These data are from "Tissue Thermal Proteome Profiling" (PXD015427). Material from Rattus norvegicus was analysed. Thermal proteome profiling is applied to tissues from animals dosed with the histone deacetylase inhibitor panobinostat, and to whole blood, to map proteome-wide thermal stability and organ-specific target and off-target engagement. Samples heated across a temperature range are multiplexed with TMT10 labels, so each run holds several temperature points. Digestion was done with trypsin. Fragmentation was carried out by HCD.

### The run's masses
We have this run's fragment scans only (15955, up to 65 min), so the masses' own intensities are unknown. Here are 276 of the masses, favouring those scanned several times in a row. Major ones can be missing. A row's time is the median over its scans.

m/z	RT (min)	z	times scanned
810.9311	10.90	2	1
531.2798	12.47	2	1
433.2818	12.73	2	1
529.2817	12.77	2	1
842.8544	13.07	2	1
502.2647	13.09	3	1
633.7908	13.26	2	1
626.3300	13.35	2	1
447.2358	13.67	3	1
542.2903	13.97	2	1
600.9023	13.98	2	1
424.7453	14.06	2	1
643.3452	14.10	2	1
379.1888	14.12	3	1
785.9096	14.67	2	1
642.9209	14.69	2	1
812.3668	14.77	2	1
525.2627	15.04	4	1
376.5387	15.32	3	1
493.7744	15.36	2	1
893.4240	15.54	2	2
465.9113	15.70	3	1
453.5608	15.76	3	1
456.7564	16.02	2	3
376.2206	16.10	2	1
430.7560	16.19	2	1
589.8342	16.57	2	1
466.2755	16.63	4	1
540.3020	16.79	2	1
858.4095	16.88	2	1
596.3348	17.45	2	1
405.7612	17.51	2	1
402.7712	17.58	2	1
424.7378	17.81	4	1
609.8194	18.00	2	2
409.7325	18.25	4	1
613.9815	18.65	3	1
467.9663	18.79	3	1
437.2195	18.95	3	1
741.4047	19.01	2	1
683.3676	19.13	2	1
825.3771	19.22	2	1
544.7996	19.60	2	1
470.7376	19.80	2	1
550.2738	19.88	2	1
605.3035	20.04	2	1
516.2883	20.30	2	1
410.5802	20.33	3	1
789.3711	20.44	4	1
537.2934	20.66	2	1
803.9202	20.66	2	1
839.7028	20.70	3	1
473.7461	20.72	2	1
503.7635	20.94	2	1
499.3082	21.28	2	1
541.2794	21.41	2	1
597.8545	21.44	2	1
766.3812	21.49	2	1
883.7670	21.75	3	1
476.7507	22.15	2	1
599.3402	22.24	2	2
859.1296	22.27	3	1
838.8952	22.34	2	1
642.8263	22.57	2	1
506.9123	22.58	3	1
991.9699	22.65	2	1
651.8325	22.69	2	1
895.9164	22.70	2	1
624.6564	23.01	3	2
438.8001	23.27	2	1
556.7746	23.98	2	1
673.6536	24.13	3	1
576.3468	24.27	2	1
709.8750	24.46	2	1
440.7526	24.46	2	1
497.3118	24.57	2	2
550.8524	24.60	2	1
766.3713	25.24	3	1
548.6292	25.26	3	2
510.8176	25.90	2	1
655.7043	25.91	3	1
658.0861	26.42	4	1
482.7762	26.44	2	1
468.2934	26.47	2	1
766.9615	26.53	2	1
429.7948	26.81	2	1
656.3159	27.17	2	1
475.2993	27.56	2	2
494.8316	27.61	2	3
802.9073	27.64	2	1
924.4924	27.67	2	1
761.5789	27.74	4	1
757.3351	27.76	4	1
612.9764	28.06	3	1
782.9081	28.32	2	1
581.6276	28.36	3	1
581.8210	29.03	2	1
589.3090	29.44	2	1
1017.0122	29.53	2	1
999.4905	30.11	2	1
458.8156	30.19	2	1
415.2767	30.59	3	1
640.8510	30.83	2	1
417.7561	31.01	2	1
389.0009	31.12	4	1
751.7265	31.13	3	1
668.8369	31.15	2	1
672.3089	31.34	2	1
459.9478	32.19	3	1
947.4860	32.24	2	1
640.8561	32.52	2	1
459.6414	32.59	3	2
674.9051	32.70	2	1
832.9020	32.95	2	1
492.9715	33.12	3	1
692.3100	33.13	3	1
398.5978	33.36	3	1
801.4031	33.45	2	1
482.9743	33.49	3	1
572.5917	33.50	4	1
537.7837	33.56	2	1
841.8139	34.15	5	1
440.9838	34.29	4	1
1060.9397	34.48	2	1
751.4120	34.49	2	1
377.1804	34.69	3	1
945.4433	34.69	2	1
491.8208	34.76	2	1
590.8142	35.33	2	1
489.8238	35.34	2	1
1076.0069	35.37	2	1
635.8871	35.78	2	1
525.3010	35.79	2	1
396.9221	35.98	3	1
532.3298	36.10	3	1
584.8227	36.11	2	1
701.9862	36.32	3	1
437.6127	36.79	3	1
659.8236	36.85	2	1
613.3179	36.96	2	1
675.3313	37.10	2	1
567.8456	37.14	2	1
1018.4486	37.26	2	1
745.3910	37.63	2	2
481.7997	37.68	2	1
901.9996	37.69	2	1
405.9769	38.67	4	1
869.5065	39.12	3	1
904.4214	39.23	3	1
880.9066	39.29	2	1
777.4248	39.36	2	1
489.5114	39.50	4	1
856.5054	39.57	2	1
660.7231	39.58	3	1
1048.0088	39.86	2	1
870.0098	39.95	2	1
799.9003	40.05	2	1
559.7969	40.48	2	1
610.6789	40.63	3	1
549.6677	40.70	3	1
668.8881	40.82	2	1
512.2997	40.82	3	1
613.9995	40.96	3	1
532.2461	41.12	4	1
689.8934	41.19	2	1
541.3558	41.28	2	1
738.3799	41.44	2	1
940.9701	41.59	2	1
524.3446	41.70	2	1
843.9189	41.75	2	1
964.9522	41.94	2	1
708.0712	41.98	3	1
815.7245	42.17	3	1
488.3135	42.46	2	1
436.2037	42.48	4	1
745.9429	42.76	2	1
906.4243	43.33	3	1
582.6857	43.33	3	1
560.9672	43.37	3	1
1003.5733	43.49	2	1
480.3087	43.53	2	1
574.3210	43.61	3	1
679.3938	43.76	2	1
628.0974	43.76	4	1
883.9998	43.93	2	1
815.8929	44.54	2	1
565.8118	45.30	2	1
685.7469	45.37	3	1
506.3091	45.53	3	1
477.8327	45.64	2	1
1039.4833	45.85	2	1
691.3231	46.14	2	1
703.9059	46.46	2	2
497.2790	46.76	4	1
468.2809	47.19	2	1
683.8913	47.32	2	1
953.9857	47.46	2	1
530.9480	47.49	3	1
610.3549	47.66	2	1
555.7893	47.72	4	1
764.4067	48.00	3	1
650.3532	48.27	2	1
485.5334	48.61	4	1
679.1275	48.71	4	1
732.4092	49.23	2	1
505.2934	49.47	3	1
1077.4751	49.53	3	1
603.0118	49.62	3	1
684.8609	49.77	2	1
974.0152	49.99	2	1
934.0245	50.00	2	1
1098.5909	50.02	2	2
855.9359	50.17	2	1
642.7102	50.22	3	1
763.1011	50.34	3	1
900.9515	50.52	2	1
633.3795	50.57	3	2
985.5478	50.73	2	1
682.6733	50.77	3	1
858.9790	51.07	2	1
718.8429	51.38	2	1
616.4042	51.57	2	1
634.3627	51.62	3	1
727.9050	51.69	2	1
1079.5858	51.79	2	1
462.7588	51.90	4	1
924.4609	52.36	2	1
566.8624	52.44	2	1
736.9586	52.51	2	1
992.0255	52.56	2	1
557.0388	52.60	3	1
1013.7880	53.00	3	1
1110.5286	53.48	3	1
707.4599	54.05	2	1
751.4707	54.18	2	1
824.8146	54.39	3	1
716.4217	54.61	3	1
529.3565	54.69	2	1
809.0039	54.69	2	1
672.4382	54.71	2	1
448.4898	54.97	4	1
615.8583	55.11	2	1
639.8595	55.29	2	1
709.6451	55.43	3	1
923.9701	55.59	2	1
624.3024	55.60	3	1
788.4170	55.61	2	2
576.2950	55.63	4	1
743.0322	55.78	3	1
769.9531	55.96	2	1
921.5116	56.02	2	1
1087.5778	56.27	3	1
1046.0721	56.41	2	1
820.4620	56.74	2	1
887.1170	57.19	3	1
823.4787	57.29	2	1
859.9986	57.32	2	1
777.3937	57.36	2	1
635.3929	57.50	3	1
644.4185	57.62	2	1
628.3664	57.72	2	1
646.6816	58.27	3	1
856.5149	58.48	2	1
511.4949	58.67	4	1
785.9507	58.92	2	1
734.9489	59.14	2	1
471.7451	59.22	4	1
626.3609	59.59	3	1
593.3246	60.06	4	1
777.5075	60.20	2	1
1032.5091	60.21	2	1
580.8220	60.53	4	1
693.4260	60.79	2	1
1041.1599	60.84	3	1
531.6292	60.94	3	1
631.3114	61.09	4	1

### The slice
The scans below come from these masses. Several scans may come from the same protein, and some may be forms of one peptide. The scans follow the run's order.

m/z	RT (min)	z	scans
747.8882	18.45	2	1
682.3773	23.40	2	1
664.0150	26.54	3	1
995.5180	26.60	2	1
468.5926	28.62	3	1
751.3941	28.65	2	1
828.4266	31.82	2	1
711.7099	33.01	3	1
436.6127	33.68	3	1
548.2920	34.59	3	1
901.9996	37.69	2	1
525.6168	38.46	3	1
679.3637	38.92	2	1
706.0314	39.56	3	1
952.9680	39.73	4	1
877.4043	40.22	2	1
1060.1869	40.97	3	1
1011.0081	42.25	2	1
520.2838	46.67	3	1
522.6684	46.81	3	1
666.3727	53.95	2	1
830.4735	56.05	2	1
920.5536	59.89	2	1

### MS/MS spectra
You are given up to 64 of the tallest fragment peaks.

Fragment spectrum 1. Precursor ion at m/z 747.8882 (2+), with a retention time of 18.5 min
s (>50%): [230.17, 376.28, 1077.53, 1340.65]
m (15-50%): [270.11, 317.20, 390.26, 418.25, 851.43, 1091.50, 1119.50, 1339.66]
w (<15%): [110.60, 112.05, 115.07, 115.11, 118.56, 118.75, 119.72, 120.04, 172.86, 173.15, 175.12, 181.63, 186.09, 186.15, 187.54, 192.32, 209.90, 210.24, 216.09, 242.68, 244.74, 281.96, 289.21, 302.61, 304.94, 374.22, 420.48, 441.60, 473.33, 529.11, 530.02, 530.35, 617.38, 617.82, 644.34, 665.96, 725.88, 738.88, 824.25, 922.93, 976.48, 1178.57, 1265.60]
Best match: [+229.1629]-STPESGESDK[+229.1629] - tentative, 45%
Source protein: ubiquitinyl hydrolase 1 (Otud7b, A0A0G2K5N0), if the peptide is right
Peak labels: y1 +K[+229.1629] 376.28 | y6 851.43 | y8 +PE 1077.53 | y9 +T 1178.57 | b1 +[+229.1629]-S 317.20 | b2 +T 418.25 | b4 +PE 644.34 | b9 1119.50 | a1 289.21 | a2 390.26 | a9 1091.50 | precursor-H2O(2+) 738.88 | cleaved tag 230.17

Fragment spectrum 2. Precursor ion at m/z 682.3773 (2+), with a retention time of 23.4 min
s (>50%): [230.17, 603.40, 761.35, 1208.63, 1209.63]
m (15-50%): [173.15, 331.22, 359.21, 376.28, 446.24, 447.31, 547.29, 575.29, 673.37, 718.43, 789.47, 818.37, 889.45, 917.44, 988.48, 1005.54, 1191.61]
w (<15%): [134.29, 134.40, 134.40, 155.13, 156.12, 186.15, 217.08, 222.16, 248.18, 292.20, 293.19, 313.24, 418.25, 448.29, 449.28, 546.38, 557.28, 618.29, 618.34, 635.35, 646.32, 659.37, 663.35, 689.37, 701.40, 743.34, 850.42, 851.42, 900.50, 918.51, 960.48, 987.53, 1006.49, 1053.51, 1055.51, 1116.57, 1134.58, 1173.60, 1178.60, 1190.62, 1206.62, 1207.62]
Best match: [+229.1629]-ESEAN[+0.9840]GVAK[+229.1629] - firm, 99%
Source protein: Signal transducer and activator of transcription 1 (Stat1, A0A0G2JX93)
Peak labels: y1 +K[+229.1629] 376.28 | y2 +A 447.31 | y3 +V 546.38 | y4 +G 603.40 | y5 +N[+0.9840] 718.43 | y6 +A 789.47 | y7 +E 918.51 | y8 +S 1005.54 | b1 +[+229.1629]-E 359.21 | b2 +S 446.24 | b3 +E 575.29 | b4 +A 646.32 | b5 +N[+0.9840] 761.35 | b6 +G 818.37 | b7 +V 917.44 | b8 +A 988.48 | y5-NH3 701.40 | y7-H2O 900.50 | y8-H2O 987.53 | b3-H2O 557.28 | b5-H2O 743.34 | a1 331.22 | a2 418.25 | a3 547.29 | a7 889.45 | a8 960.48 | precursor-H2O(2+) 673.37 | int(SE) 217.08 | cleaved tag 230.17

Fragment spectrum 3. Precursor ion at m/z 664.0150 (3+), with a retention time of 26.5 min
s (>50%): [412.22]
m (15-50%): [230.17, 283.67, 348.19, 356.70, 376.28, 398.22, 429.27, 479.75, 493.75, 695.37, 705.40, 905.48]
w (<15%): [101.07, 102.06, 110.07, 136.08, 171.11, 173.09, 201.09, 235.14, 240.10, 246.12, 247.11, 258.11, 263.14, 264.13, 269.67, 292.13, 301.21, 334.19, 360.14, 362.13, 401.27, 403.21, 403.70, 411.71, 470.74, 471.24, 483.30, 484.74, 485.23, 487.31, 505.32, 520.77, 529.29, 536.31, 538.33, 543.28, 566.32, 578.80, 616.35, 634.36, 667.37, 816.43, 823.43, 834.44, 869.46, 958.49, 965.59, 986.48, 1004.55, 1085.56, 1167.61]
Best match: [+229.1629]-AQHEQYVAEAEEK[+229.1629] - firm, 99%
Source protein: CAP-Gly domain-containing linker protein 2 (Clip2, O55156)
Peak labels: y1 +K[+229.1629] 376.28 | y2 +E 505.32 | y3 +E 634.36 | y4 +A 705.40 | y5 +E 834.44 | y6 +A 905.48 | y7 +V 1004.55 | y8 +Y 1167.61 | b1 +[+229.1629]-A 301.21 | b2 +Q 429.27 | b3 +H 566.32 | b3(2+) 283.67 | b4 +E 695.37 | b4(2+) 348.19 | b5 +Q 823.43 | b5(2+) 412.22 | b6 +Y 986.48 | b6(2+) 493.75 | b7 +V 1085.56 | b7(2+) 543.28 | b8(2+) +A 578.80 | y2-H2O 487.31 | y3-H2O 616.35 | y5-H2O 816.43 | b5-H2O(2+) 403.21 | b5-NH3(2+) 403.70 | b6-H2O(2+) 484.74 | b6-NH3(2+) 485.23 | a2 401.27 | a3 538.33 | a4 667.37 | a6 958.49 | int(VA) 171.11 | int(AE-CO) 173.09 | int(AE) 201.09 | int(YV-CO) 235.14 | int(EQ-H2O) 240.10 | int(EQ) 258.11 | int(YV) 263.14 | int(QY-CO) 264.13 | int(QY) 292.13 | Imm-Q 101.07 | Imm-E 102.06 | Imm-H 110.07 | Imm-Y 136.08 | cleaved tag 230.17

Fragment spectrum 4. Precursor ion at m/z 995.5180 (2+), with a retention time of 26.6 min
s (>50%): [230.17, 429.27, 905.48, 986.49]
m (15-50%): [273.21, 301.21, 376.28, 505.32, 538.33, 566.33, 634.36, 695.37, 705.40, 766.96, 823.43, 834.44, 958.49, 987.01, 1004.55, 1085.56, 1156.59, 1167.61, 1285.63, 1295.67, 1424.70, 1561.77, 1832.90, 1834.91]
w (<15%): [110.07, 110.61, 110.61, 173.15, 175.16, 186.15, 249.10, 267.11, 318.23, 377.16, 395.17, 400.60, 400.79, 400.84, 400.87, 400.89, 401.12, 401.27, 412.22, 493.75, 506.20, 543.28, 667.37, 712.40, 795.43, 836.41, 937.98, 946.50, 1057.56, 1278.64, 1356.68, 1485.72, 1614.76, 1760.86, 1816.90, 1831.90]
The same neutral mass as scan 3, in a different charge state and at about the same time. Shared peaks include scan 3's y1, y2, y3, y4, y5, y6, y7 and y8.
Best match: [+229.1629]-AQHEQYVAEAEEK[+229.1629] - firm, 99%
Source protein: CAP-Gly domain-containing linker protein 2 (Clip2, O55156)
Peak labels: y1 +K[+229.1629] 376.28 | y2 +E 505.32 | y3 +E 634.36 | y4 +A 705.40 | y5 +E 834.44 | y6 +A 905.48 | y7 +V 1004.55 | y8 +Y 1167.61 | y9 +Q 1295.67 | y10 +E 1424.70 | y11 +H 1561.77 | b1 +[+229.1629]-A 301.21 | b2 +Q 429.27 | b3 +H 566.33 | b4 +E 695.37 | b5 +Q 823.43 | b6 +Y 986.49 | b6(2+) 493.75 | b7 +V 1085.56 | b7(2+) 543.28 | b8 +A 1156.59 | b9 +E 1285.63 | b10 +A 1356.68 | b11 +E 1485.72 | b12 +E 1614.76 | y9-NH3 1278.64 | y12-H2O(2+) 836.41 | a1 273.21 | a2 401.27 | a3 538.33 | a4 667.37 | a5 795.43 | a6 958.49 | a7 1057.56 | precursor-NH3(2+) 987.01 | int(HE-H2O) 249.10 | int(HE) 267.11 | int(QHE-H2O) 377.16 | int(QHE) 395.17 | Imm-H 110.07 | cleaved tag 230.17

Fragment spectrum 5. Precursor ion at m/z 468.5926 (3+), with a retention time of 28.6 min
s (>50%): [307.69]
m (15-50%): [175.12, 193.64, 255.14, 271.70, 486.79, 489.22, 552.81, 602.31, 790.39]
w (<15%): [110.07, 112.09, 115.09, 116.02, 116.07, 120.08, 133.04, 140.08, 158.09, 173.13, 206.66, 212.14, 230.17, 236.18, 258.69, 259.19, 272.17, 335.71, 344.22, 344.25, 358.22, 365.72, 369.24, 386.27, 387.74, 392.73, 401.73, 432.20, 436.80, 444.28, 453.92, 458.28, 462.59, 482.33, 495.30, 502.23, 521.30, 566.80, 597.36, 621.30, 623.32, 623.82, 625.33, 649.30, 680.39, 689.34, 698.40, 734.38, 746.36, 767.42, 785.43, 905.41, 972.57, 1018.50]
Best match: [+229.1629]-RLDTSLGC[+57.0215]PR - firm, 99%
Source protein: Methionine-R-sulfoxide reductase B2, mitochondrial (Msrb2, Q4FZX5)
Peak labels: y1 +R 175.12 | y2 +P 272.17 | y3 +C[+57.0215] 432.20 | y4 +G 489.22 | y5 +L 602.31 | y6 +S 689.34 | y7 +T 790.39 | y8 +D 905.41 | y9 +L 1018.50 | b1 +[+229.1629]-R 386.27 | b1(2+) 193.64 | b3(2+) +LD 307.69 | b4(2+) +T 358.22 | b5(2+) +S 401.73 | b6(2+) +L 458.28 | b7 +G 972.57 | b7(2+) 486.79 | b8(2+) +C[+57.0215] 566.80 | y1-NH3 158.09 | y2-NH3 255.14 | b2-NH3 482.33 | b3-NH3 597.36 | b4-NH3 698.40 | b5-NH3 785.43 | b5-H2O(2+) 392.73 | precursor-H2O(3+) 462.59 | Imm-R-NH3 112.09 | Imm-C(cam) 133.04 | cleaved tag 230.17

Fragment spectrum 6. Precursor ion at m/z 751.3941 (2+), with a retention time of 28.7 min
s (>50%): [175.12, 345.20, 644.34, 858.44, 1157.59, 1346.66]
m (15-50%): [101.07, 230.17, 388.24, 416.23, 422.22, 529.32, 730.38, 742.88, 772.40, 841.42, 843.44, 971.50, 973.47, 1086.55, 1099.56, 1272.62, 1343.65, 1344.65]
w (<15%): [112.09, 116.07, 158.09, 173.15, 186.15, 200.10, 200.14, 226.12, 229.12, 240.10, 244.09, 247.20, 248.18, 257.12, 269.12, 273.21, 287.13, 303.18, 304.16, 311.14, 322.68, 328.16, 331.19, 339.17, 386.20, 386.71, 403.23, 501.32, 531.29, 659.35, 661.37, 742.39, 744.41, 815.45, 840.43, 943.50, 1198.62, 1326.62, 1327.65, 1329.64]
Best match: [+229.1629]-DALDQAQQVER - firm, 99%
Source protein: CAP-Gly domain-containing linker protein 2 (Clip2, O55156)
Peak labels: y1 +R 175.12 | y2 +E 304.16 | y3 +V 403.23 | y4 +Q 531.29 | y5 +Q 659.35 | y6 +A 730.38 | y7 +Q 858.44 | y8 +D 973.47 | y9 +L 1086.55 | y10 +A 1157.59 | b1 +[+229.1629]-D 345.20 | b2 +A 416.23 | b3 +L 529.32 | b4 +D 644.34 | b5 +Q 772.40 | b6 +A 843.44 | b7 +Q 971.50 | b8 +Q 1099.56 | b9 +V 1198.62 | y1-NH3 158.09 | y2-NH3 287.13 | y3-NH3 386.20 | y7-H2O 840.43 | y7-NH3 841.42 | a2 388.24 | a3 501.32 | a5 744.41 | a6 815.45 | a7 943.50 | precursor-H2O(2+) 742.39 | precursor-NH3(2+) 742.88 | int(QA) 200.10 | int(LD) 229.12 | int(DQ) 244.09 | int(QQ) 257.12 | int(QAQ) 328.16 | Imm-Q 101.07 | Imm-R-NH3 112.09 | cleaved tag 230.17

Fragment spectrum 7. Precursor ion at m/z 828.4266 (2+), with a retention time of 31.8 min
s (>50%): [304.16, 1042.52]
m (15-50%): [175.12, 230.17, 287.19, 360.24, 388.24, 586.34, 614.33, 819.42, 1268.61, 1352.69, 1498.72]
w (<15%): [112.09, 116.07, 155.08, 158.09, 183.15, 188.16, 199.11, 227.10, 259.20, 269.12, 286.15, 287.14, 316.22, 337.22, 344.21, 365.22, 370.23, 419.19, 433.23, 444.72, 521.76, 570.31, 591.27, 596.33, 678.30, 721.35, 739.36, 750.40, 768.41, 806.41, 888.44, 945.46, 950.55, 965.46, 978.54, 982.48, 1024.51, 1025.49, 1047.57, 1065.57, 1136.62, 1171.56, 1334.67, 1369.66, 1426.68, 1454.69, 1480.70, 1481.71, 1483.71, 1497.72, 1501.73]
Best match: [+229.1629]-GTPEPGPLSATDER - firm, 99%
Source protein: Aspartyl aminopeptidase (Dnpep, A6JW17)
Peak labels: y1 +R 175.12 | y2 +E 304.16 | y3 +D 419.19 | y5 +AT 591.27 | y6 +S 678.30 | y8 +PL 888.44 | y8(2+) 444.72 | y9 +G 945.46 | y10 +P 1042.52 | y10(2+) 521.76 | y11 +E 1171.56 | y12 +P 1268.61 | y13 +T 1369.66 | b1 +[+229.1629]-G 287.19 | b2 +T 388.24 | b4 +PE 614.33 | b6 +PG 768.41 | b8 +PL 978.54 | b9 +S 1065.57 | b10 +A 1136.62 | b12 +TD 1352.69 | y1-NH3 158.09 | y2-H2O 286.15 | y2-NH3 287.14 | y10-H2O 1024.51 | y10-NH3 1025.49 | b2-H2O 370.23 | b4-H2O 596.33 | b6-H2O 750.40 | b9-H2O 1047.57 | b12-H2O 1334.67 | a1 259.20 | a2 360.24 | a4 586.34 | a8 950.55 | precursor-H2O(2+) 819.42 | int(PG) 155.08 | int(TP) 199.11 | int(PE) 227.10 | int(PGPL) 365.22 | Imm-R-NH3 112.09 | cleaved tag 230.17

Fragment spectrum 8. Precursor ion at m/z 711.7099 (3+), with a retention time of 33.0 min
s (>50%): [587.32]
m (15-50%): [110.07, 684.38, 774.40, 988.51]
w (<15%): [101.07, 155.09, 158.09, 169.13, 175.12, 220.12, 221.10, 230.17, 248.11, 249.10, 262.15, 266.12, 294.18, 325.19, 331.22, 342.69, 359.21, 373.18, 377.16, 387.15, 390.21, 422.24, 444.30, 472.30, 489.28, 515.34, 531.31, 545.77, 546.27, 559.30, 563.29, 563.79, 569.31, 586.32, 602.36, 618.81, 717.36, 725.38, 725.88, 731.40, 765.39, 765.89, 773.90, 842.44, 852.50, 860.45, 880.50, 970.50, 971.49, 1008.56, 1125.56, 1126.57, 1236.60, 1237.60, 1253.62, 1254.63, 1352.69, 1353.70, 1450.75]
Best match: [+229.1629]-EIDPPVQHQEEIVQSR - firm, 99%
Source protein: Extracellular matrix protein 1 (Ecm1, Q62894)
Peak labels: y1 +R 175.12 | y2 +S 262.15 | y3 +Q 390.21 | y4 +V 489.28 | y5 +I 602.36 | y6 +E 731.40 | y7 +E 860.45 | y8 +Q 988.51 | y9 +H 1125.56 | y9(2+) 563.29 | y10 +Q 1253.62 | y11 +V 1352.69 | y12(2+) +P 725.38 | y13(2+) +P 773.90 | b1 +[+229.1629]-E 359.21 | b2 +I 472.30 | b3 +D 587.32 | b4 +P 684.38 | b6 +PV 880.50 | b7 +Q 1008.56 | y1-NH3 158.09 | y3-NH3 373.18 | y7-H2O 842.44 | y8-H2O 970.50 | y8-NH3 971.49 | y10-NH3 1236.60 | y13-NH3(2+) 765.39 | b3-H2O 569.31 | a1 331.22 | a2 444.30 | a6 852.50 | int(QH) 266.12 | int(PPV) 294.18 | int(PVQ) 325.19 | int(QEE) 387.15 | int(PPVQ) 422.24 | int(PPVQH) 559.30 | Imm-Q 101.07 | Imm-H 110.07 | cleaved tag 230.17 | y9(2+) 13C 563.79 | y9 13C 1126.57 | y10-NH3 13C 1237.60 | y11 13C 1353.70

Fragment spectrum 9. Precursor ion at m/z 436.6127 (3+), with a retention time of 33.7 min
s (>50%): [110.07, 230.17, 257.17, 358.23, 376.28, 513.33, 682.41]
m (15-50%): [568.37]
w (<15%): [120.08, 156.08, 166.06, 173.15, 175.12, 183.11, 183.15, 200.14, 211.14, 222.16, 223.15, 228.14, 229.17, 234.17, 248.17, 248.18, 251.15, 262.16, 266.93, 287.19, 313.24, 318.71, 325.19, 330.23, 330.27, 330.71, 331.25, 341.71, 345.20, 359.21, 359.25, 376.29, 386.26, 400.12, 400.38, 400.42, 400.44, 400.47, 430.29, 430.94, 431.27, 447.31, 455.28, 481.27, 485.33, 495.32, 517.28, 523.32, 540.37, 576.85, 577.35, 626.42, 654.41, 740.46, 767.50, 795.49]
Best match: [+229.1629]-GAPLNIHK[+229.1629] - firm, 99%
Source protein: TBC1 domain family member 5 (Tbc1d5, A0A0G2K712)
Peak labels: y1 +K[+229.1629] 376.28 | y2 +H 513.33 | y2(2+) 257.17 | y3 +I 626.42 | y4 +N 740.46 | b1 +[+229.1629]-G 287.19 | b2 +A 358.23 | b3 +P 455.28 | b4 +L 568.37 | b5 +N 682.41 | b6 +I 795.49 | y1-NH3 359.25 | y2-H2O 495.32 | a2 330.23 | a4 540.37 | a6 767.50 | precursor-NH3(3+) 430.94 | precursor(2+) 654.41 | int(PL-CO) 183.15 | int(PL) 211.14 | int(IH-CO) 223.15 | int(IH) 251.15 | int(PLN) 325.19 | Imm-H 110.07 | cleaved tag 230.17 | precursor-NH3(3+) 13C 431.27

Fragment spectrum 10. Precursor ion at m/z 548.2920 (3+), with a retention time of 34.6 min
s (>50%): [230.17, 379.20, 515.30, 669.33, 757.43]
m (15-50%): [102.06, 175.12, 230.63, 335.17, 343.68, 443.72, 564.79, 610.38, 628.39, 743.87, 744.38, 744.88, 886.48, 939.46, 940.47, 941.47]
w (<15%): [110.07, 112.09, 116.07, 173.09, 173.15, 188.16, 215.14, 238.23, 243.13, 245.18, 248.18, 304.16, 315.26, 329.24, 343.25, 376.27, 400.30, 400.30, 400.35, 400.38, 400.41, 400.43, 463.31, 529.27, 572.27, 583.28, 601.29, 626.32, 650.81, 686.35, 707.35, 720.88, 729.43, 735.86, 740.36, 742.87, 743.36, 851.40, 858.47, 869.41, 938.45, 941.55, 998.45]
Best match: [+229.1629]-LGDLEEAPERER - firm, 99%
Source protein: Sodium-dependent phosphate transporter 1 (Slc20a1, Q9JJP0)
Peak labels: y1 +R 175.12 | y2 +E 304.16 | y3(2+) +R 230.63 | y5 +PE 686.35 | y5(2+) 343.68 | y6(2+) +A 379.20 | y7(2+) +E 443.72 | y9(2+) +LE 564.79 | y11(2+) +GD 650.81 | b1 +[+229.1629]-L 343.25 | b3 +GD 515.30 | b4 +L 628.39 | b5 +E 757.43 | b6 +E 886.48 | y4-NH3 572.27 | y5-NH3 669.33 | y5-NH3(2+) 335.17 | y6-NH3 740.36 | y7-NH3 869.41 | y8-NH3 998.45 | b4-H2O 610.38 | a1 315.26 | a5 729.43 | a6 858.47 | int(LE-CO) 215.14 | int(LE) 243.13 | Imm-E 102.06 | Imm-R-NH3 112.09 | cleaved tag 230.17

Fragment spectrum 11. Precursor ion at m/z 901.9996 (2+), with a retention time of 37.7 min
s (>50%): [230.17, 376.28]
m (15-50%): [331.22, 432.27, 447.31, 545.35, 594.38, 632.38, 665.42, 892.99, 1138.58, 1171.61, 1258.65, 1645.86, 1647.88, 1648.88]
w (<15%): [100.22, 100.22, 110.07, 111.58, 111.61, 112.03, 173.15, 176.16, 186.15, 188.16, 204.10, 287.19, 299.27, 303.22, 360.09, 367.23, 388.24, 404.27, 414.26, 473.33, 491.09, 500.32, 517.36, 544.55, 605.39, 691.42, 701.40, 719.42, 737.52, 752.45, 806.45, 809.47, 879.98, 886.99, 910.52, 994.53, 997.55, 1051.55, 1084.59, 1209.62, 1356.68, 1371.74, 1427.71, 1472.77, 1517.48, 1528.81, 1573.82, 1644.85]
Best match: [+229.1629]-TTLSSSSTGSAFAK[+229.1629] - firm, 99%
Source protein: Mitochondrial antiviral-signaling protein (Mavs, Q66HG9)
Peak labels: y1 +K[+229.1629] 376.28 | y2 +A 447.31 | y3 +F 594.38 | y4 +A 665.42 | y5 +S 752.45 | y6 +G 809.47 | y7 +T 910.52 | y8 +S 997.55 | y9 +S 1084.59 | y10 +S 1171.61 | y11 +S 1258.65 | y12 +L 1371.74 | y13 +T 1472.77 | b1 +[+229.1629]-T 331.22 | b2 +T 432.27 | b3 +L 545.35 | b4 +S 632.38 | b5 +S 719.42 | b6 +S 806.45 | b8 +ST 994.53 | b9 +G 1051.55 | b10 +S 1138.58 | b11 +A 1209.62 | b12 +F 1356.68 | b13 +A 1427.71 | b2-H2O 414.26 | b5-H2O 701.40 | a1 303.22 | a2 404.27 | a3 517.36 | a5 691.42 | precursor-H2O(2+) 892.99 | cleaved tag 230.17

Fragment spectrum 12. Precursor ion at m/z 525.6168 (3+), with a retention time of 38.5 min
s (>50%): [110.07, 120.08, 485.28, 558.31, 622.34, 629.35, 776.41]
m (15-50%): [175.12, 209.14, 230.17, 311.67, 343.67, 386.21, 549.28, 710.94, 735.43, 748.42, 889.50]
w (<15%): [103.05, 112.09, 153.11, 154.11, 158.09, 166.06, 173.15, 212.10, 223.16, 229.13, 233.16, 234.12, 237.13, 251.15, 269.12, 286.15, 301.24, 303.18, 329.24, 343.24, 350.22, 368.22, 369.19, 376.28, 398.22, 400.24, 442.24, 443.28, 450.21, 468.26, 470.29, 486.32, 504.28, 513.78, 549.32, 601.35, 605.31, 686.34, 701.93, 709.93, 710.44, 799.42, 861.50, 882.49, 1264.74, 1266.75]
Best match: [+229.1629]-VNDAFLHVM[+15.9949]QR - firm, 99%
Source protein: Quinone oxidoreductase-like protein 2 (B0BNC9)
Peak labels: y1 +R 175.12 | y2 +Q 303.18 | y3 +M[+15.9949] 450.21 | y4 +V 549.28 | y5 +H 686.34 | y5(2+) 343.67 | y6 +L 799.42 | b1 +[+229.1629]-V 329.24 | b2 +N 443.28 | b3 +D 558.31 | b4 +A 629.35 | b5 +F 776.41 | b6 +L 889.50 | b7(2+) +H 513.78 | y1-NH3 158.09 | y2-NH3 286.15 | y3-CH4SO 386.21 | y4-CH4SO 485.28 | y5-CH4SO 622.34 | y5-CH4SO(2+) 311.67 | y6-CH4SO 735.43 | y7-CH4SO 882.49 | a1 301.24 | a4 601.35 | a5 748.42 | a6 861.50 | precursor-CH4SO(3+) 504.28 | int(HV-CO) 209.14 | int(LH-CO) 223.16 | int(HV) 237.13 | int(LH) 251.15 | int(LHV) 350.22 | int(FLH) 398.22 | Imm-H 110.07 | Imm-R-NH3 112.09 | Imm-F 120.08 | cleaved tag 230.17

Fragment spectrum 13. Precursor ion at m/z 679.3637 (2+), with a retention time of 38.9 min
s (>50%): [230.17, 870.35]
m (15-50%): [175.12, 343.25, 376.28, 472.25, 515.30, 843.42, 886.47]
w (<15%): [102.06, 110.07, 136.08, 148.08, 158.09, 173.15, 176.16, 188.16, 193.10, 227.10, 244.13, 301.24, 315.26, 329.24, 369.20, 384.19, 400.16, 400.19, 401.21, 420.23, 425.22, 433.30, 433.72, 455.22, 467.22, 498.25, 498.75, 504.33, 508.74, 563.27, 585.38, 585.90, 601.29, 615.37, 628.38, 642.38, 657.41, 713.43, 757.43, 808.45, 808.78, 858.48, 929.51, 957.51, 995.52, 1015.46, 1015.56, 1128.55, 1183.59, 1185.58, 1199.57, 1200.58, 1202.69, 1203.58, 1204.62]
Relative to scan 10, this peptide measures about 285.14 Da lighter. The peaks in common include scan 10's b1, b3, b4, b5, b6 and y1. Moved by the same mass: scan 10's y5 to 401.21 (y3 here).
Best match: [+229.1629]-LGDLEEAPER - firm, 99%
Source protein: Sodium-dependent phosphate transporter 1 (Slc20a1, Q9JJP0)
Peak labels: y1 +R 175.12 | y3 +PE 401.21 | y4 +A 472.25 | y5 +E 601.29 | y7 +LE 843.42 | y9 +GD 1015.46 | b1 +[+229.1629]-L 343.25 | b3 +GD 515.30 | b4 +L 628.38 | b5 +E 757.43 | b6 +E 886.47 | b7 +A 957.51 | y1-NH3 158.09 | y3-NH3 384.19 | y4-NH3 455.22 | a1 315.26 | a6 858.48 | a7 929.51 | Imm-E 102.06 | cleaved tag 230.17

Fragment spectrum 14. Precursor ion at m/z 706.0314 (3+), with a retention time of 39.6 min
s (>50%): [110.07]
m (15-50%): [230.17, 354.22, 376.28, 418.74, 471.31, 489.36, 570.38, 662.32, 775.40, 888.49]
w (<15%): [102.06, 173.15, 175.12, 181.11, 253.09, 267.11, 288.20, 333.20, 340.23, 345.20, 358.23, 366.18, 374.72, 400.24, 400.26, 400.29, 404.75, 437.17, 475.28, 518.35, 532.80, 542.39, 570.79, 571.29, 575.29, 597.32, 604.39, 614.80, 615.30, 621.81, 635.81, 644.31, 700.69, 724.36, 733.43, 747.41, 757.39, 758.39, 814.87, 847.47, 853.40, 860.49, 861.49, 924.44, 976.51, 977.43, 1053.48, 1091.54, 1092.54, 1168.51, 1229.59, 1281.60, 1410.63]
Best match: [+229.1629]-DTESLLHDENEDLK[+229.1629] - firm, 99%
Source protein: Peptide chain release factor 1-like, mitochondrial (Mtrf1l, Q4V7E5)
Peak labels: y1 +K[+229.1629] 376.28 | y2 +L 489.36 | y3 +D 604.39 | y4 +E 733.43 | y5 +N 847.47 | y6 +E 976.51 | y7 +D 1091.54 | y8(2+) +H 614.80 | b1 +[+229.1629]-D 345.20 | b3 +TE 575.29 | b4 +S 662.32 | b5 +L 775.40 | b6 +L 888.49 | b8(2+) +HD 570.79 | b4-H2O 644.31 | b5-H2O 757.39 | a5 747.41 | a6 860.49 | int(HD) 253.09 | int(LHD) 366.18 | Imm-E 102.06 | Imm-H 110.07 | cleaved tag 230.17 | y8(2+) 13C 615.30 | y7 13C 1092.54

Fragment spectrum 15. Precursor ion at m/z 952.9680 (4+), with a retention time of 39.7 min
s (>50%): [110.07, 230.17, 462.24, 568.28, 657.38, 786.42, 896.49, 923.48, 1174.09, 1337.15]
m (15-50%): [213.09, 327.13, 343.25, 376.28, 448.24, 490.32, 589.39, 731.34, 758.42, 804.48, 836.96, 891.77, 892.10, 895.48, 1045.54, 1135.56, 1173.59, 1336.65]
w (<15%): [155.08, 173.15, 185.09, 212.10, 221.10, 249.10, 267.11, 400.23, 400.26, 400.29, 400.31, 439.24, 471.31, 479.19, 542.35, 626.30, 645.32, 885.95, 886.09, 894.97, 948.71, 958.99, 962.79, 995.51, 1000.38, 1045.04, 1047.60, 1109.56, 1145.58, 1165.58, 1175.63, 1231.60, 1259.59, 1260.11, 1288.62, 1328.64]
Best match: [+229.1629]-LQADEHPDPGGN[+0.9840]GAETAEDNRVQELESQVNK[+229.1629] as its M+2 isotope - good, 90%
Source protein: Fibrinogen-like 2 (Fgl2, A6K5C1)
Peak labels: y1 +K[+229.1629] 376.28 | y2 +N 490.32 | y3 +V 589.39 | y5 +SQ 804.48 | y12(2+) 836.96 | y14(2+) +ED 958.99 | y16(2+) +TA 1045.04 | y17(2+) +E 1109.56 | y19(2+) +GA 1173.59 | y23(2+) 1336.65 | b1 +[+229.1629]-L 343.25 | b2 +Q 471.31 | b3 +A 542.35 | b4 +D 657.38 | b5 +E 786.42 | b6 +H 923.48 | b6(2+) 462.24 | b8 +PD 1135.56 | b8(2+) 568.28 | b10(2+) +PG 645.32 | b12(2+) +GN[+0.9840] 731.34 | b11-H2O 1328.64 | a5 758.42 | a6 895.48 | int(PG) 155.08 | int(PD-CO) 185.09 | int(PGG) 212.10 | int(PD) 213.09 | int(EH-H2O) 249.10 | int(EH) 267.11 | int(DPGG) 327.13 | int(DEHP) 479.19 | Imm-H 110.07 | cleaved tag 230.17 | a6 13C 896.49 | y16(2+) 13C 1045.54 | y19(2+) 13C 1174.09 | y23(2+) 13C 1337.15

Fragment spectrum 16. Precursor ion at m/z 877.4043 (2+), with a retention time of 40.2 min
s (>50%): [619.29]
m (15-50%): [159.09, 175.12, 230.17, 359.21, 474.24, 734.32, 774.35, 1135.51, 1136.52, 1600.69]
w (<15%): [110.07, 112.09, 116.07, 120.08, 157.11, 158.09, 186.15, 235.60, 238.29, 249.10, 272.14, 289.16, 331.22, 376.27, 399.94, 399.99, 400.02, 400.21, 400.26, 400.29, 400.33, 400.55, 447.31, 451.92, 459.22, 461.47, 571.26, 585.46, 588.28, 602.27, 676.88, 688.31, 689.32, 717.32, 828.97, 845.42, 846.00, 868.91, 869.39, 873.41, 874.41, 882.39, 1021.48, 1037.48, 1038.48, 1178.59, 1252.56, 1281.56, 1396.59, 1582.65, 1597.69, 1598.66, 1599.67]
Best match: [+229.1629]-EDNEGVFN[+0.9840]GSWGGR - firm, 99%
Source protein: Alpha-aminoadipic semialdehyde dehydrogenase (Aldh7a1, Q64057)
Peak labels: y1 +R 175.12 | y3 +GG 289.16 | y6 +GSW 619.29 | y7 +N[+0.9840] 734.32 | y10 +GVF 1037.48 | b1 +[+229.1629]-E 359.21 | b2 +D 474.24 | b3 +N 588.28 | b4 +E 717.32 | b5 +G 774.35 | b6 +V 873.41 | b8 +FN[+0.9840] 1135.51 | y1-H2O 157.11 | y1-NH3 158.09 | y3-NH3 272.14 | y6-NH3 602.27 | b3-NH3 571.26 | a1 331.22 | a6 845.42 | Imm-R-NH3 112.09 | Imm-F 120.08 | Imm-W 159.09 | cleaved tag 230.17

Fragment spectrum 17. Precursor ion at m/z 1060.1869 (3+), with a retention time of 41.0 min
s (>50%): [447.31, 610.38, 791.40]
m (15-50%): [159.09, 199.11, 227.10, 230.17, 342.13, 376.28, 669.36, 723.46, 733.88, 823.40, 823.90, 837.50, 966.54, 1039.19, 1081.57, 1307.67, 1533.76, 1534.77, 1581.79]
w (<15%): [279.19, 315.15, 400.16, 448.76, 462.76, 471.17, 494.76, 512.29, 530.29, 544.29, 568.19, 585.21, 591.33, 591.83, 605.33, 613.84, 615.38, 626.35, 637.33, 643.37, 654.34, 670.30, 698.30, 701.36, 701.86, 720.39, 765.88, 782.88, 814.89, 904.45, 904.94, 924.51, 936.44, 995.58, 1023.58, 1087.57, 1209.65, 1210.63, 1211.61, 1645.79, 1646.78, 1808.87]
Best match: [+229.1629]-QREPTM[+15.9949]VWQEDPEPEDENLYAK[+229.1629] - firm, 99%
Source protein: NADH dehydrogenase [ubiquinone] 1 beta subcomplex subunit 11, mitochondrial (Ndufb11, A6JZT7)
Peak labels: y1 +K[+229.1629] 376.28 | y2 +A 447.31 | y3 +Y 610.38 | y4 +L 723.46 | y5 +N 837.50 | y6 +E 966.54 | y7 +D 1081.57 | y9 +PE 1307.67 | y9(2+) 654.34 | y11 +PE 1533.76 | b3 +[+229.1629]-QRE 643.37 | b6(2+) +PTM[+15.9949] 494.76 | b7 +V 1087.57 | b7(2+) 544.29 | b8(2+) +W 637.33 | b9(2+) +Q 701.36 | b10(2+) +E 765.88 | b11 +D 1645.79 | b11(2+) 823.40 | b13(2+) +PE 936.44 | b3-NH3 626.35 | b6-CH4SO 924.51 | b7-CH4SO 1023.58 | b8-CH4SO 1209.65 | b11-CH4SO 1581.79 | a3 615.38 | int(PT) 199.11 | int(EP) 227.10 | int(WQ) 315.15 | int(EDP) 342.13 | int(EDPE) 471.17 | int(PEDEN) 585.21 | int(PEDENL) 698.30 | Imm-W 159.09 | cleaved tag 230.17 | b9(2+) 13C 701.86 | b11(2+) 13C 823.90 | y11 13C 1534.77 | b11 13C 1646.78

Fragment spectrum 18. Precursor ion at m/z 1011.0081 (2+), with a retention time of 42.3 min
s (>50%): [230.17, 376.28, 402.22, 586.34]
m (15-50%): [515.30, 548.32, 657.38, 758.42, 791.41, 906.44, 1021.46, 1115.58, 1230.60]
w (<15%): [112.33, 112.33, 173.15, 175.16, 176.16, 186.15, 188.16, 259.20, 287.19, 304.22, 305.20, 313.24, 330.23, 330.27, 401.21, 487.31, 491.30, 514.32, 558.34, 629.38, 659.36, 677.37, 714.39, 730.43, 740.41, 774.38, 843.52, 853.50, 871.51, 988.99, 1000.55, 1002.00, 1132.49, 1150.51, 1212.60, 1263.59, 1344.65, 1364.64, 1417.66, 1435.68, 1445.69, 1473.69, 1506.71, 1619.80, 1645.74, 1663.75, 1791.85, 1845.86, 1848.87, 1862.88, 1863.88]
Best match: [+229.1629]-GDIAATLEDDNEGDK[+229.1629] - firm, 99%
Source protein: Eukaryotic translation initiation factor 5B (Eif5b, B2GUV7)
Peak labels: y1 +K[+229.1629] 376.28 | y2 +D 491.30 | y3 +G 548.32 | y4 +E 677.37 | y5 +N 791.41 | y6 +D 906.44 | y7 +D 1021.46 | y8 +E 1150.51 | y9 +L 1263.59 | y10 +T 1364.64 | y11 +A 1435.68 | y12 +A 1506.71 | y13 +I 1619.80 | b1 +[+229.1629]-G 287.19 | b2 +D 402.22 | b3 +I 515.30 | b4 +A 586.34 | b5 +A 657.38 | b6 +T 758.42 | b7 +L 871.51 | b8 +E 1000.55 | b9 +D 1115.58 | b10 +D 1230.60 | b11 +N 1344.65 | b12 +E 1473.69 | b14 +GD 1645.74 | y4-H2O 659.36 | y5-NH3 774.38 | y8-H2O 1132.49 | y11-H2O 1417.66 | b6-H2O 740.41 | b7-H2O 853.50 | b10-H2O 1212.60 | a1 259.20 | a3 487.31 | a4 558.34 | a5 629.38 | a6 730.43 | a7 843.52 | a12 1445.69 | precursor-H2O(2+) 1002.00 | cleaved tag 230.17

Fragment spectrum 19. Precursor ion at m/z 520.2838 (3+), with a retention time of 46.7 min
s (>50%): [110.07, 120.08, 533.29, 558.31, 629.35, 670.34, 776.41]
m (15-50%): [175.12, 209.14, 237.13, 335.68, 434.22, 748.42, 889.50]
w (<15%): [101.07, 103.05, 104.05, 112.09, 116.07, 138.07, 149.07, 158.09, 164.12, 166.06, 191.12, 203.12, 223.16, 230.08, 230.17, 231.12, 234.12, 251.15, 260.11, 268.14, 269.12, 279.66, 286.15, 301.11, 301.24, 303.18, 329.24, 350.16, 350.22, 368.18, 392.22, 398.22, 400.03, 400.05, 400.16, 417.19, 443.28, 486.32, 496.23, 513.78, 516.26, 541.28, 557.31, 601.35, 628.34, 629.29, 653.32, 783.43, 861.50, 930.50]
Against scan 12, the neutral mass is about 16.00 Da lighter. Shared peaks include that scan's b2, b3, b4, b5, b6, b7(2+), y1 and y2. Moved by the same mass, divided by the ion's charge: that scan's y3 to 434.22, y4 to 533.29, y5 to 670.34, y5(2+) to 335.68, y6 to 783.43.
Best match: [+229.1629]-VNDAFLHVMQR - firm, 99%
Source protein: Quinone oxidoreductase-like protein 2 (B0BNC9)
Peak labels: y1 +R 175.12 | y2 +Q 303.18 | y3 +M 434.22 | y4 +V 533.29 | y5 +H 670.34 | y5(2+) 335.68 | y6 +L 783.43 | y6(2+) 392.22 | y7 +F 930.50 | b1 +[+229.1629]-V 329.24 | b2 +N 443.28 | b3 +D 558.31 | b4 +A 629.35 | b5 +F 776.41 | b6 +L 889.50 | b7(2+) +H 513.78 | y1-NH3 158.09 | y2-NH3 286.15 | y3-NH3 417.19 | y4-NH3 516.26 | y5-NH3 653.32 | b3-NH3 541.28 | a1 301.24 | a4 601.35 | a5 748.42 | a6 861.50 | int(VM-CO) 203.12 | int(HV-CO) 209.14 | int(LH-CO) 223.16 | int(ND) 230.08 | int(VM) 231.12 | int(HV) 237.13 | int(LH) 251.15 | int(MQ) 260.11 | int(NDA) 301.11 | int(LHV) 350.22 | int(HVM) 368.18 | int(FLH) 398.22 | int(HVMQ) 496.23 | Imm-Q 101.07 | Imm-M 104.05 | Imm-H 110.07 | Imm-R-NH3 112.09 | Imm-F 120.08 | cleaved tag 230.17

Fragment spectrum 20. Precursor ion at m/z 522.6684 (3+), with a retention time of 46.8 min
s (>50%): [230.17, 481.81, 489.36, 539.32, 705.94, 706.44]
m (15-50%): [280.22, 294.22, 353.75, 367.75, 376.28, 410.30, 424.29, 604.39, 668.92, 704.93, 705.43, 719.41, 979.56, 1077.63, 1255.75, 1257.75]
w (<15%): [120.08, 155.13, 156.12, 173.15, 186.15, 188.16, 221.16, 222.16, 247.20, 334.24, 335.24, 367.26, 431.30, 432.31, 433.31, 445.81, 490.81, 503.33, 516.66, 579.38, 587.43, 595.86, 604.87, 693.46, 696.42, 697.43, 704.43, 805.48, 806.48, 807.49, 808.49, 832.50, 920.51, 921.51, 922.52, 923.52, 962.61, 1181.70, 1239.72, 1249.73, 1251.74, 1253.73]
Best match: [+229.1629]-K[+229.1629]FLDDIK[+229.1629] - firm, 99%
Source protein: (E3-independent) E2 ubiquitin-conjugating enzyme (Ube2o, A0A8I6A0W6)
Peak labels: y1 +K[+229.1629] 376.28 | y2 +I 489.36 | y3 +D 604.39 | y4 +D 719.41 | y5 +L 832.50 | y6 +F 979.56 | b1 +[+229.1629]-K[+229.1629] 587.43 | b1(2+) 294.22 | b2(2+) +F 367.75 | b3(2+) +L 424.29 | b4 +D 962.61 | b4(2+) 481.81 | b5 +D 1077.63 | b5(2+) 539.32 | b6(2+) +I 595.86 | precursor-H2O(3+) 516.66 | Imm-F 120.08 | cleaved tag 230.17

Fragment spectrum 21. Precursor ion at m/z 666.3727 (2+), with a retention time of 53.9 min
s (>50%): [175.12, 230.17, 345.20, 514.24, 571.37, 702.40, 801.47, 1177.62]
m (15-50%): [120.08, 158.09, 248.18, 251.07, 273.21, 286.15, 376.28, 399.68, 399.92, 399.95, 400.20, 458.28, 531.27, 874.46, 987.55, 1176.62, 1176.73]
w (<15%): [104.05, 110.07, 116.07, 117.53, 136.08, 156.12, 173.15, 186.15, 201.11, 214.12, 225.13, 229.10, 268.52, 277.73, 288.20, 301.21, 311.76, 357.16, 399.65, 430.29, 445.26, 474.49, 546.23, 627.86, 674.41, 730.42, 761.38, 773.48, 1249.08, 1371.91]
Best match: [+229.1629]-DLLMVPMQR - firm, 99%
Source protein: Proto-oncogene vav (Vav1, P54100)
Peak labels: y1 +R 175.12 | y4 +PMQ 531.27 | y6 +MV 761.38 | y7 +L 874.46 | y8 +L 987.55 | b1 +[+229.1629]-D 345.20 | b2 +L 458.28 | b3 +L 571.37 | b4 +M 702.40 | b5 +V 801.47 | y1-NH3 158.09 | y2-NH3 286.15 | y4-NH3 514.24 | a2 430.29 | a4 674.41 | a5 773.48 | int(PM-CO) 201.11 | int(PM) 229.10 | int(PMQ) 357.16 | Imm-M 104.05 | cleaved tag 230.17

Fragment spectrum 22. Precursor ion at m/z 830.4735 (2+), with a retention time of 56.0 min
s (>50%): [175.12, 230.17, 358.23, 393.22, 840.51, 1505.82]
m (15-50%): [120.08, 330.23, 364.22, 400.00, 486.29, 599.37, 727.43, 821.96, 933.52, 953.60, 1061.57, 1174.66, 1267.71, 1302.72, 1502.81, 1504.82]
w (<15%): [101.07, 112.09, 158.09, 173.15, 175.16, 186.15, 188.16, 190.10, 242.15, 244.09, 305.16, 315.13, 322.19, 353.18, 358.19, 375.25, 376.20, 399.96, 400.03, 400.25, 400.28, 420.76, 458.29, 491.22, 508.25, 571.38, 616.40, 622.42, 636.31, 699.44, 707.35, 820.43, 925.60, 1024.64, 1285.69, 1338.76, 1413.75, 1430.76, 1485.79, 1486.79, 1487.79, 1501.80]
Best match: [+229.1629]-QQLQLLAQDAFR - firm, 99%
Source protein: Death domain-associated protein 6 (Daxx, Q8VIB2)
Peak labels: y1 +R 175.12 | y2 +F 322.19 | y3 +A 393.22 | y4 +D 508.25 | y5 +Q 636.31 | y6 +A 707.35 | y7 +L 820.43 | y8 +L 933.52 | y9 +Q 1061.57 | y10 +L 1174.66 | y11 +Q 1302.72 | b1 +[+229.1629]-Q 358.23 | b2 +Q 486.29 | b3 +L 599.37 | b4 +Q 727.43 | b5 +L 840.51 | b6 +L 953.60 | b7 +A 1024.64 | b9 +QD 1267.71 | b10 +A 1338.76 | y1-NH3 158.09 | y2-NH3 305.16 | y3-NH3 376.20 | y4-NH3 491.22 | y11-NH3 1285.69 | a1 330.23 | a2 458.29 | a3 571.38 | a4 699.44 | a6 925.60 | precursor-NH3(2+) 821.96 | int(QL) 242.15 | int(QD) 244.09 | int(AQD) 315.13 | Imm-Q 101.07 | Imm-R-NH3 112.09 | Imm-F 120.08 | cleaved tag 230.17

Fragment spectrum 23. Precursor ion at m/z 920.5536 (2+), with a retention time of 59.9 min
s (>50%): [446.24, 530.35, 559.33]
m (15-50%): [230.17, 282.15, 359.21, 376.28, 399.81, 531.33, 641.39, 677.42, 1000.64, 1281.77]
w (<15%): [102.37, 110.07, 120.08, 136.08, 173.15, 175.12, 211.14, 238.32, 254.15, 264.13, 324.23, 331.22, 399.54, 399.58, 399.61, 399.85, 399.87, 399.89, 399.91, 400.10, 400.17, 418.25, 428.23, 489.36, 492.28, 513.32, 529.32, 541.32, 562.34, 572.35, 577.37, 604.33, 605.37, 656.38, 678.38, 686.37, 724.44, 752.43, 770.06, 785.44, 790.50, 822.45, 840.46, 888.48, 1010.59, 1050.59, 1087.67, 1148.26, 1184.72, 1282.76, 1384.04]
Best match: [+229.1629]-ESLPPSPLLFPGK[+229.1629] - firm, 99%
Source protein: NHL repeat containing 2 (Nhlrc2, A0ABK0M4I3)
Peak labels: y1 +K[+229.1629] 376.28 | y3 +PG 530.35 | y4 +F 677.42 | y5 +L 790.50 | y7 +PL 1000.64 | y8 +S 1087.67 | y9 +P 1184.72 | y10 +P 1281.77 | y10(2+) 641.39 | b1 +[+229.1629]-E 359.21 | b2 +S 446.24 | b3 +L 559.33 | b4 +P 656.38 | b6 +PS 840.46 | b8 +PL 1050.59 | y3-NH3 513.32 | b2-H2O 428.23 | b3-H2O 541.32 | b6-H2O 822.45 | a1 331.22 | a2 418.25 | a3 531.33 | int(LP) 211.14 | int(PPS-H2O) 264.13 | int(PPS) 282.15 | int(PLL) 324.23 | int(PPSPL) 492.28 | int(PPSPLL) 605.37 | Imm-F 120.08 | cleaved tag 230.17

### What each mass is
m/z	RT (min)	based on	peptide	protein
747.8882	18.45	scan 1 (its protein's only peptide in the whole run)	[+229.1629]-STPESGESDK[+229.1629] (only a guess)	Otud7b, if the peptide is right (rests on one peptide)
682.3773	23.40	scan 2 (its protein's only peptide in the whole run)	[+229.1629]-ESEAN[+0.9840]GVAK[+229.1629]	Stat1 (rests on one peptide)
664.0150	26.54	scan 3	[+229.1629]-AQHEQYVAEAEEK[+229.1629]	Clip2
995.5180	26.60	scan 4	[+229.1629]-AQHEQYVAEAEEK[+229.1629]	Clip2
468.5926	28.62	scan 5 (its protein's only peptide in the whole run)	[+229.1629]-RLDTSLGC[+57.0215]PR	Msrb2 (rests on one peptide)
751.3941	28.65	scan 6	[+229.1629]-DALDQAQQVER	Clip2
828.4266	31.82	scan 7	[+229.1629]-GTPEPGPLSATDER	Dnpep
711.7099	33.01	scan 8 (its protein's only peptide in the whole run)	[+229.1629]-EIDPPVQHQEEIVQSR	Ecm1 (rests on one peptide)
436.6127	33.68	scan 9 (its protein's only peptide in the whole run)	[+229.1629]-GAPLNIHK[+229.1629]	Tbc1d5 (rests on one peptide)
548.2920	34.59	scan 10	[+229.1629]-LGDLEEAPERER	Slc20a1
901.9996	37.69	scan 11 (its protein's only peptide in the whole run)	[+229.1629]-TTLSSSSTGSAFAK[+229.1629]	Mavs (rests on one peptide)
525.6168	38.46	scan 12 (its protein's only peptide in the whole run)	[+229.1629]-VNDAFLHVM[+15.9949]QR	Quinone oxidoreductase-like protein 2 (B0BNC9) (rests on one peptide)
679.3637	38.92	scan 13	[+229.1629]-LGDLEEAPER	Slc20a1
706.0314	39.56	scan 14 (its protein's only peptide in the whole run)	[+229.1629]-DTESLLHDENEDLK[+229.1629]	Mtrf1l (rests on one peptide)
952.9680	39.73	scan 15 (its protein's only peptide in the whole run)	[+229.1629]-LQADEHPDPGGN[+0.9840]GAETAEDNRVQELESQVNK[+229.1629] as its M+2 isotope	Fgl2 (rests on one peptide)
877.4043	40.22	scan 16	[+229.1629]-EDNEGVFN[+0.9840]GSWGGR	Aldh7a1
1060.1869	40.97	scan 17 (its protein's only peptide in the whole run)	[+229.1629]-QREPTM[+15.9949]VWQEDPEPEDENLYAK[+229.1629]	Ndufb11 (rests on one peptide)
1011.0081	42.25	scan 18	[+229.1629]-GDIAATLEDDNEGDK[+229.1629]	Eif5b
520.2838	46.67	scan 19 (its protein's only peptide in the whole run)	[+229.1629]-VNDAFLHVMQR	Quinone oxidoreductase-like protein 2 (B0BNC9) (rests on one peptide)
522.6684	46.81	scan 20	[+229.1629]-K[+229.1629]FLDDIK[+229.1629]	Ube2o
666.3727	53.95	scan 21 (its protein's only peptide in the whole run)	[+229.1629]-DLLMVPMQR	Vav1 (rests on one peptide)
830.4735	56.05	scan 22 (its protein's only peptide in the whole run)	[+229.1629]-QQLQLLAQDAFR	Daxx (rests on one peptide)
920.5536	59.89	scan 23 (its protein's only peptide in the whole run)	[+229.1629]-ESLPPSPLLFPGK[+229.1629]	Nhlrc2 (rests on one peptide)

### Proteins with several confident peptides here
- Scans 3, 4 and 6: 2 peptides of CAP-Gly domain-containing linker protein 2 (Clip2, O55156). These scans cover residues 402-414 and 999-1009 of its 1046 residues.
- Scans 10 and 13: 2 peptides of Sodium-dependent phosphate transporter 1 (Slc20a1, Q9JJP0). These scans cover residues 324-335 of its 681 residues.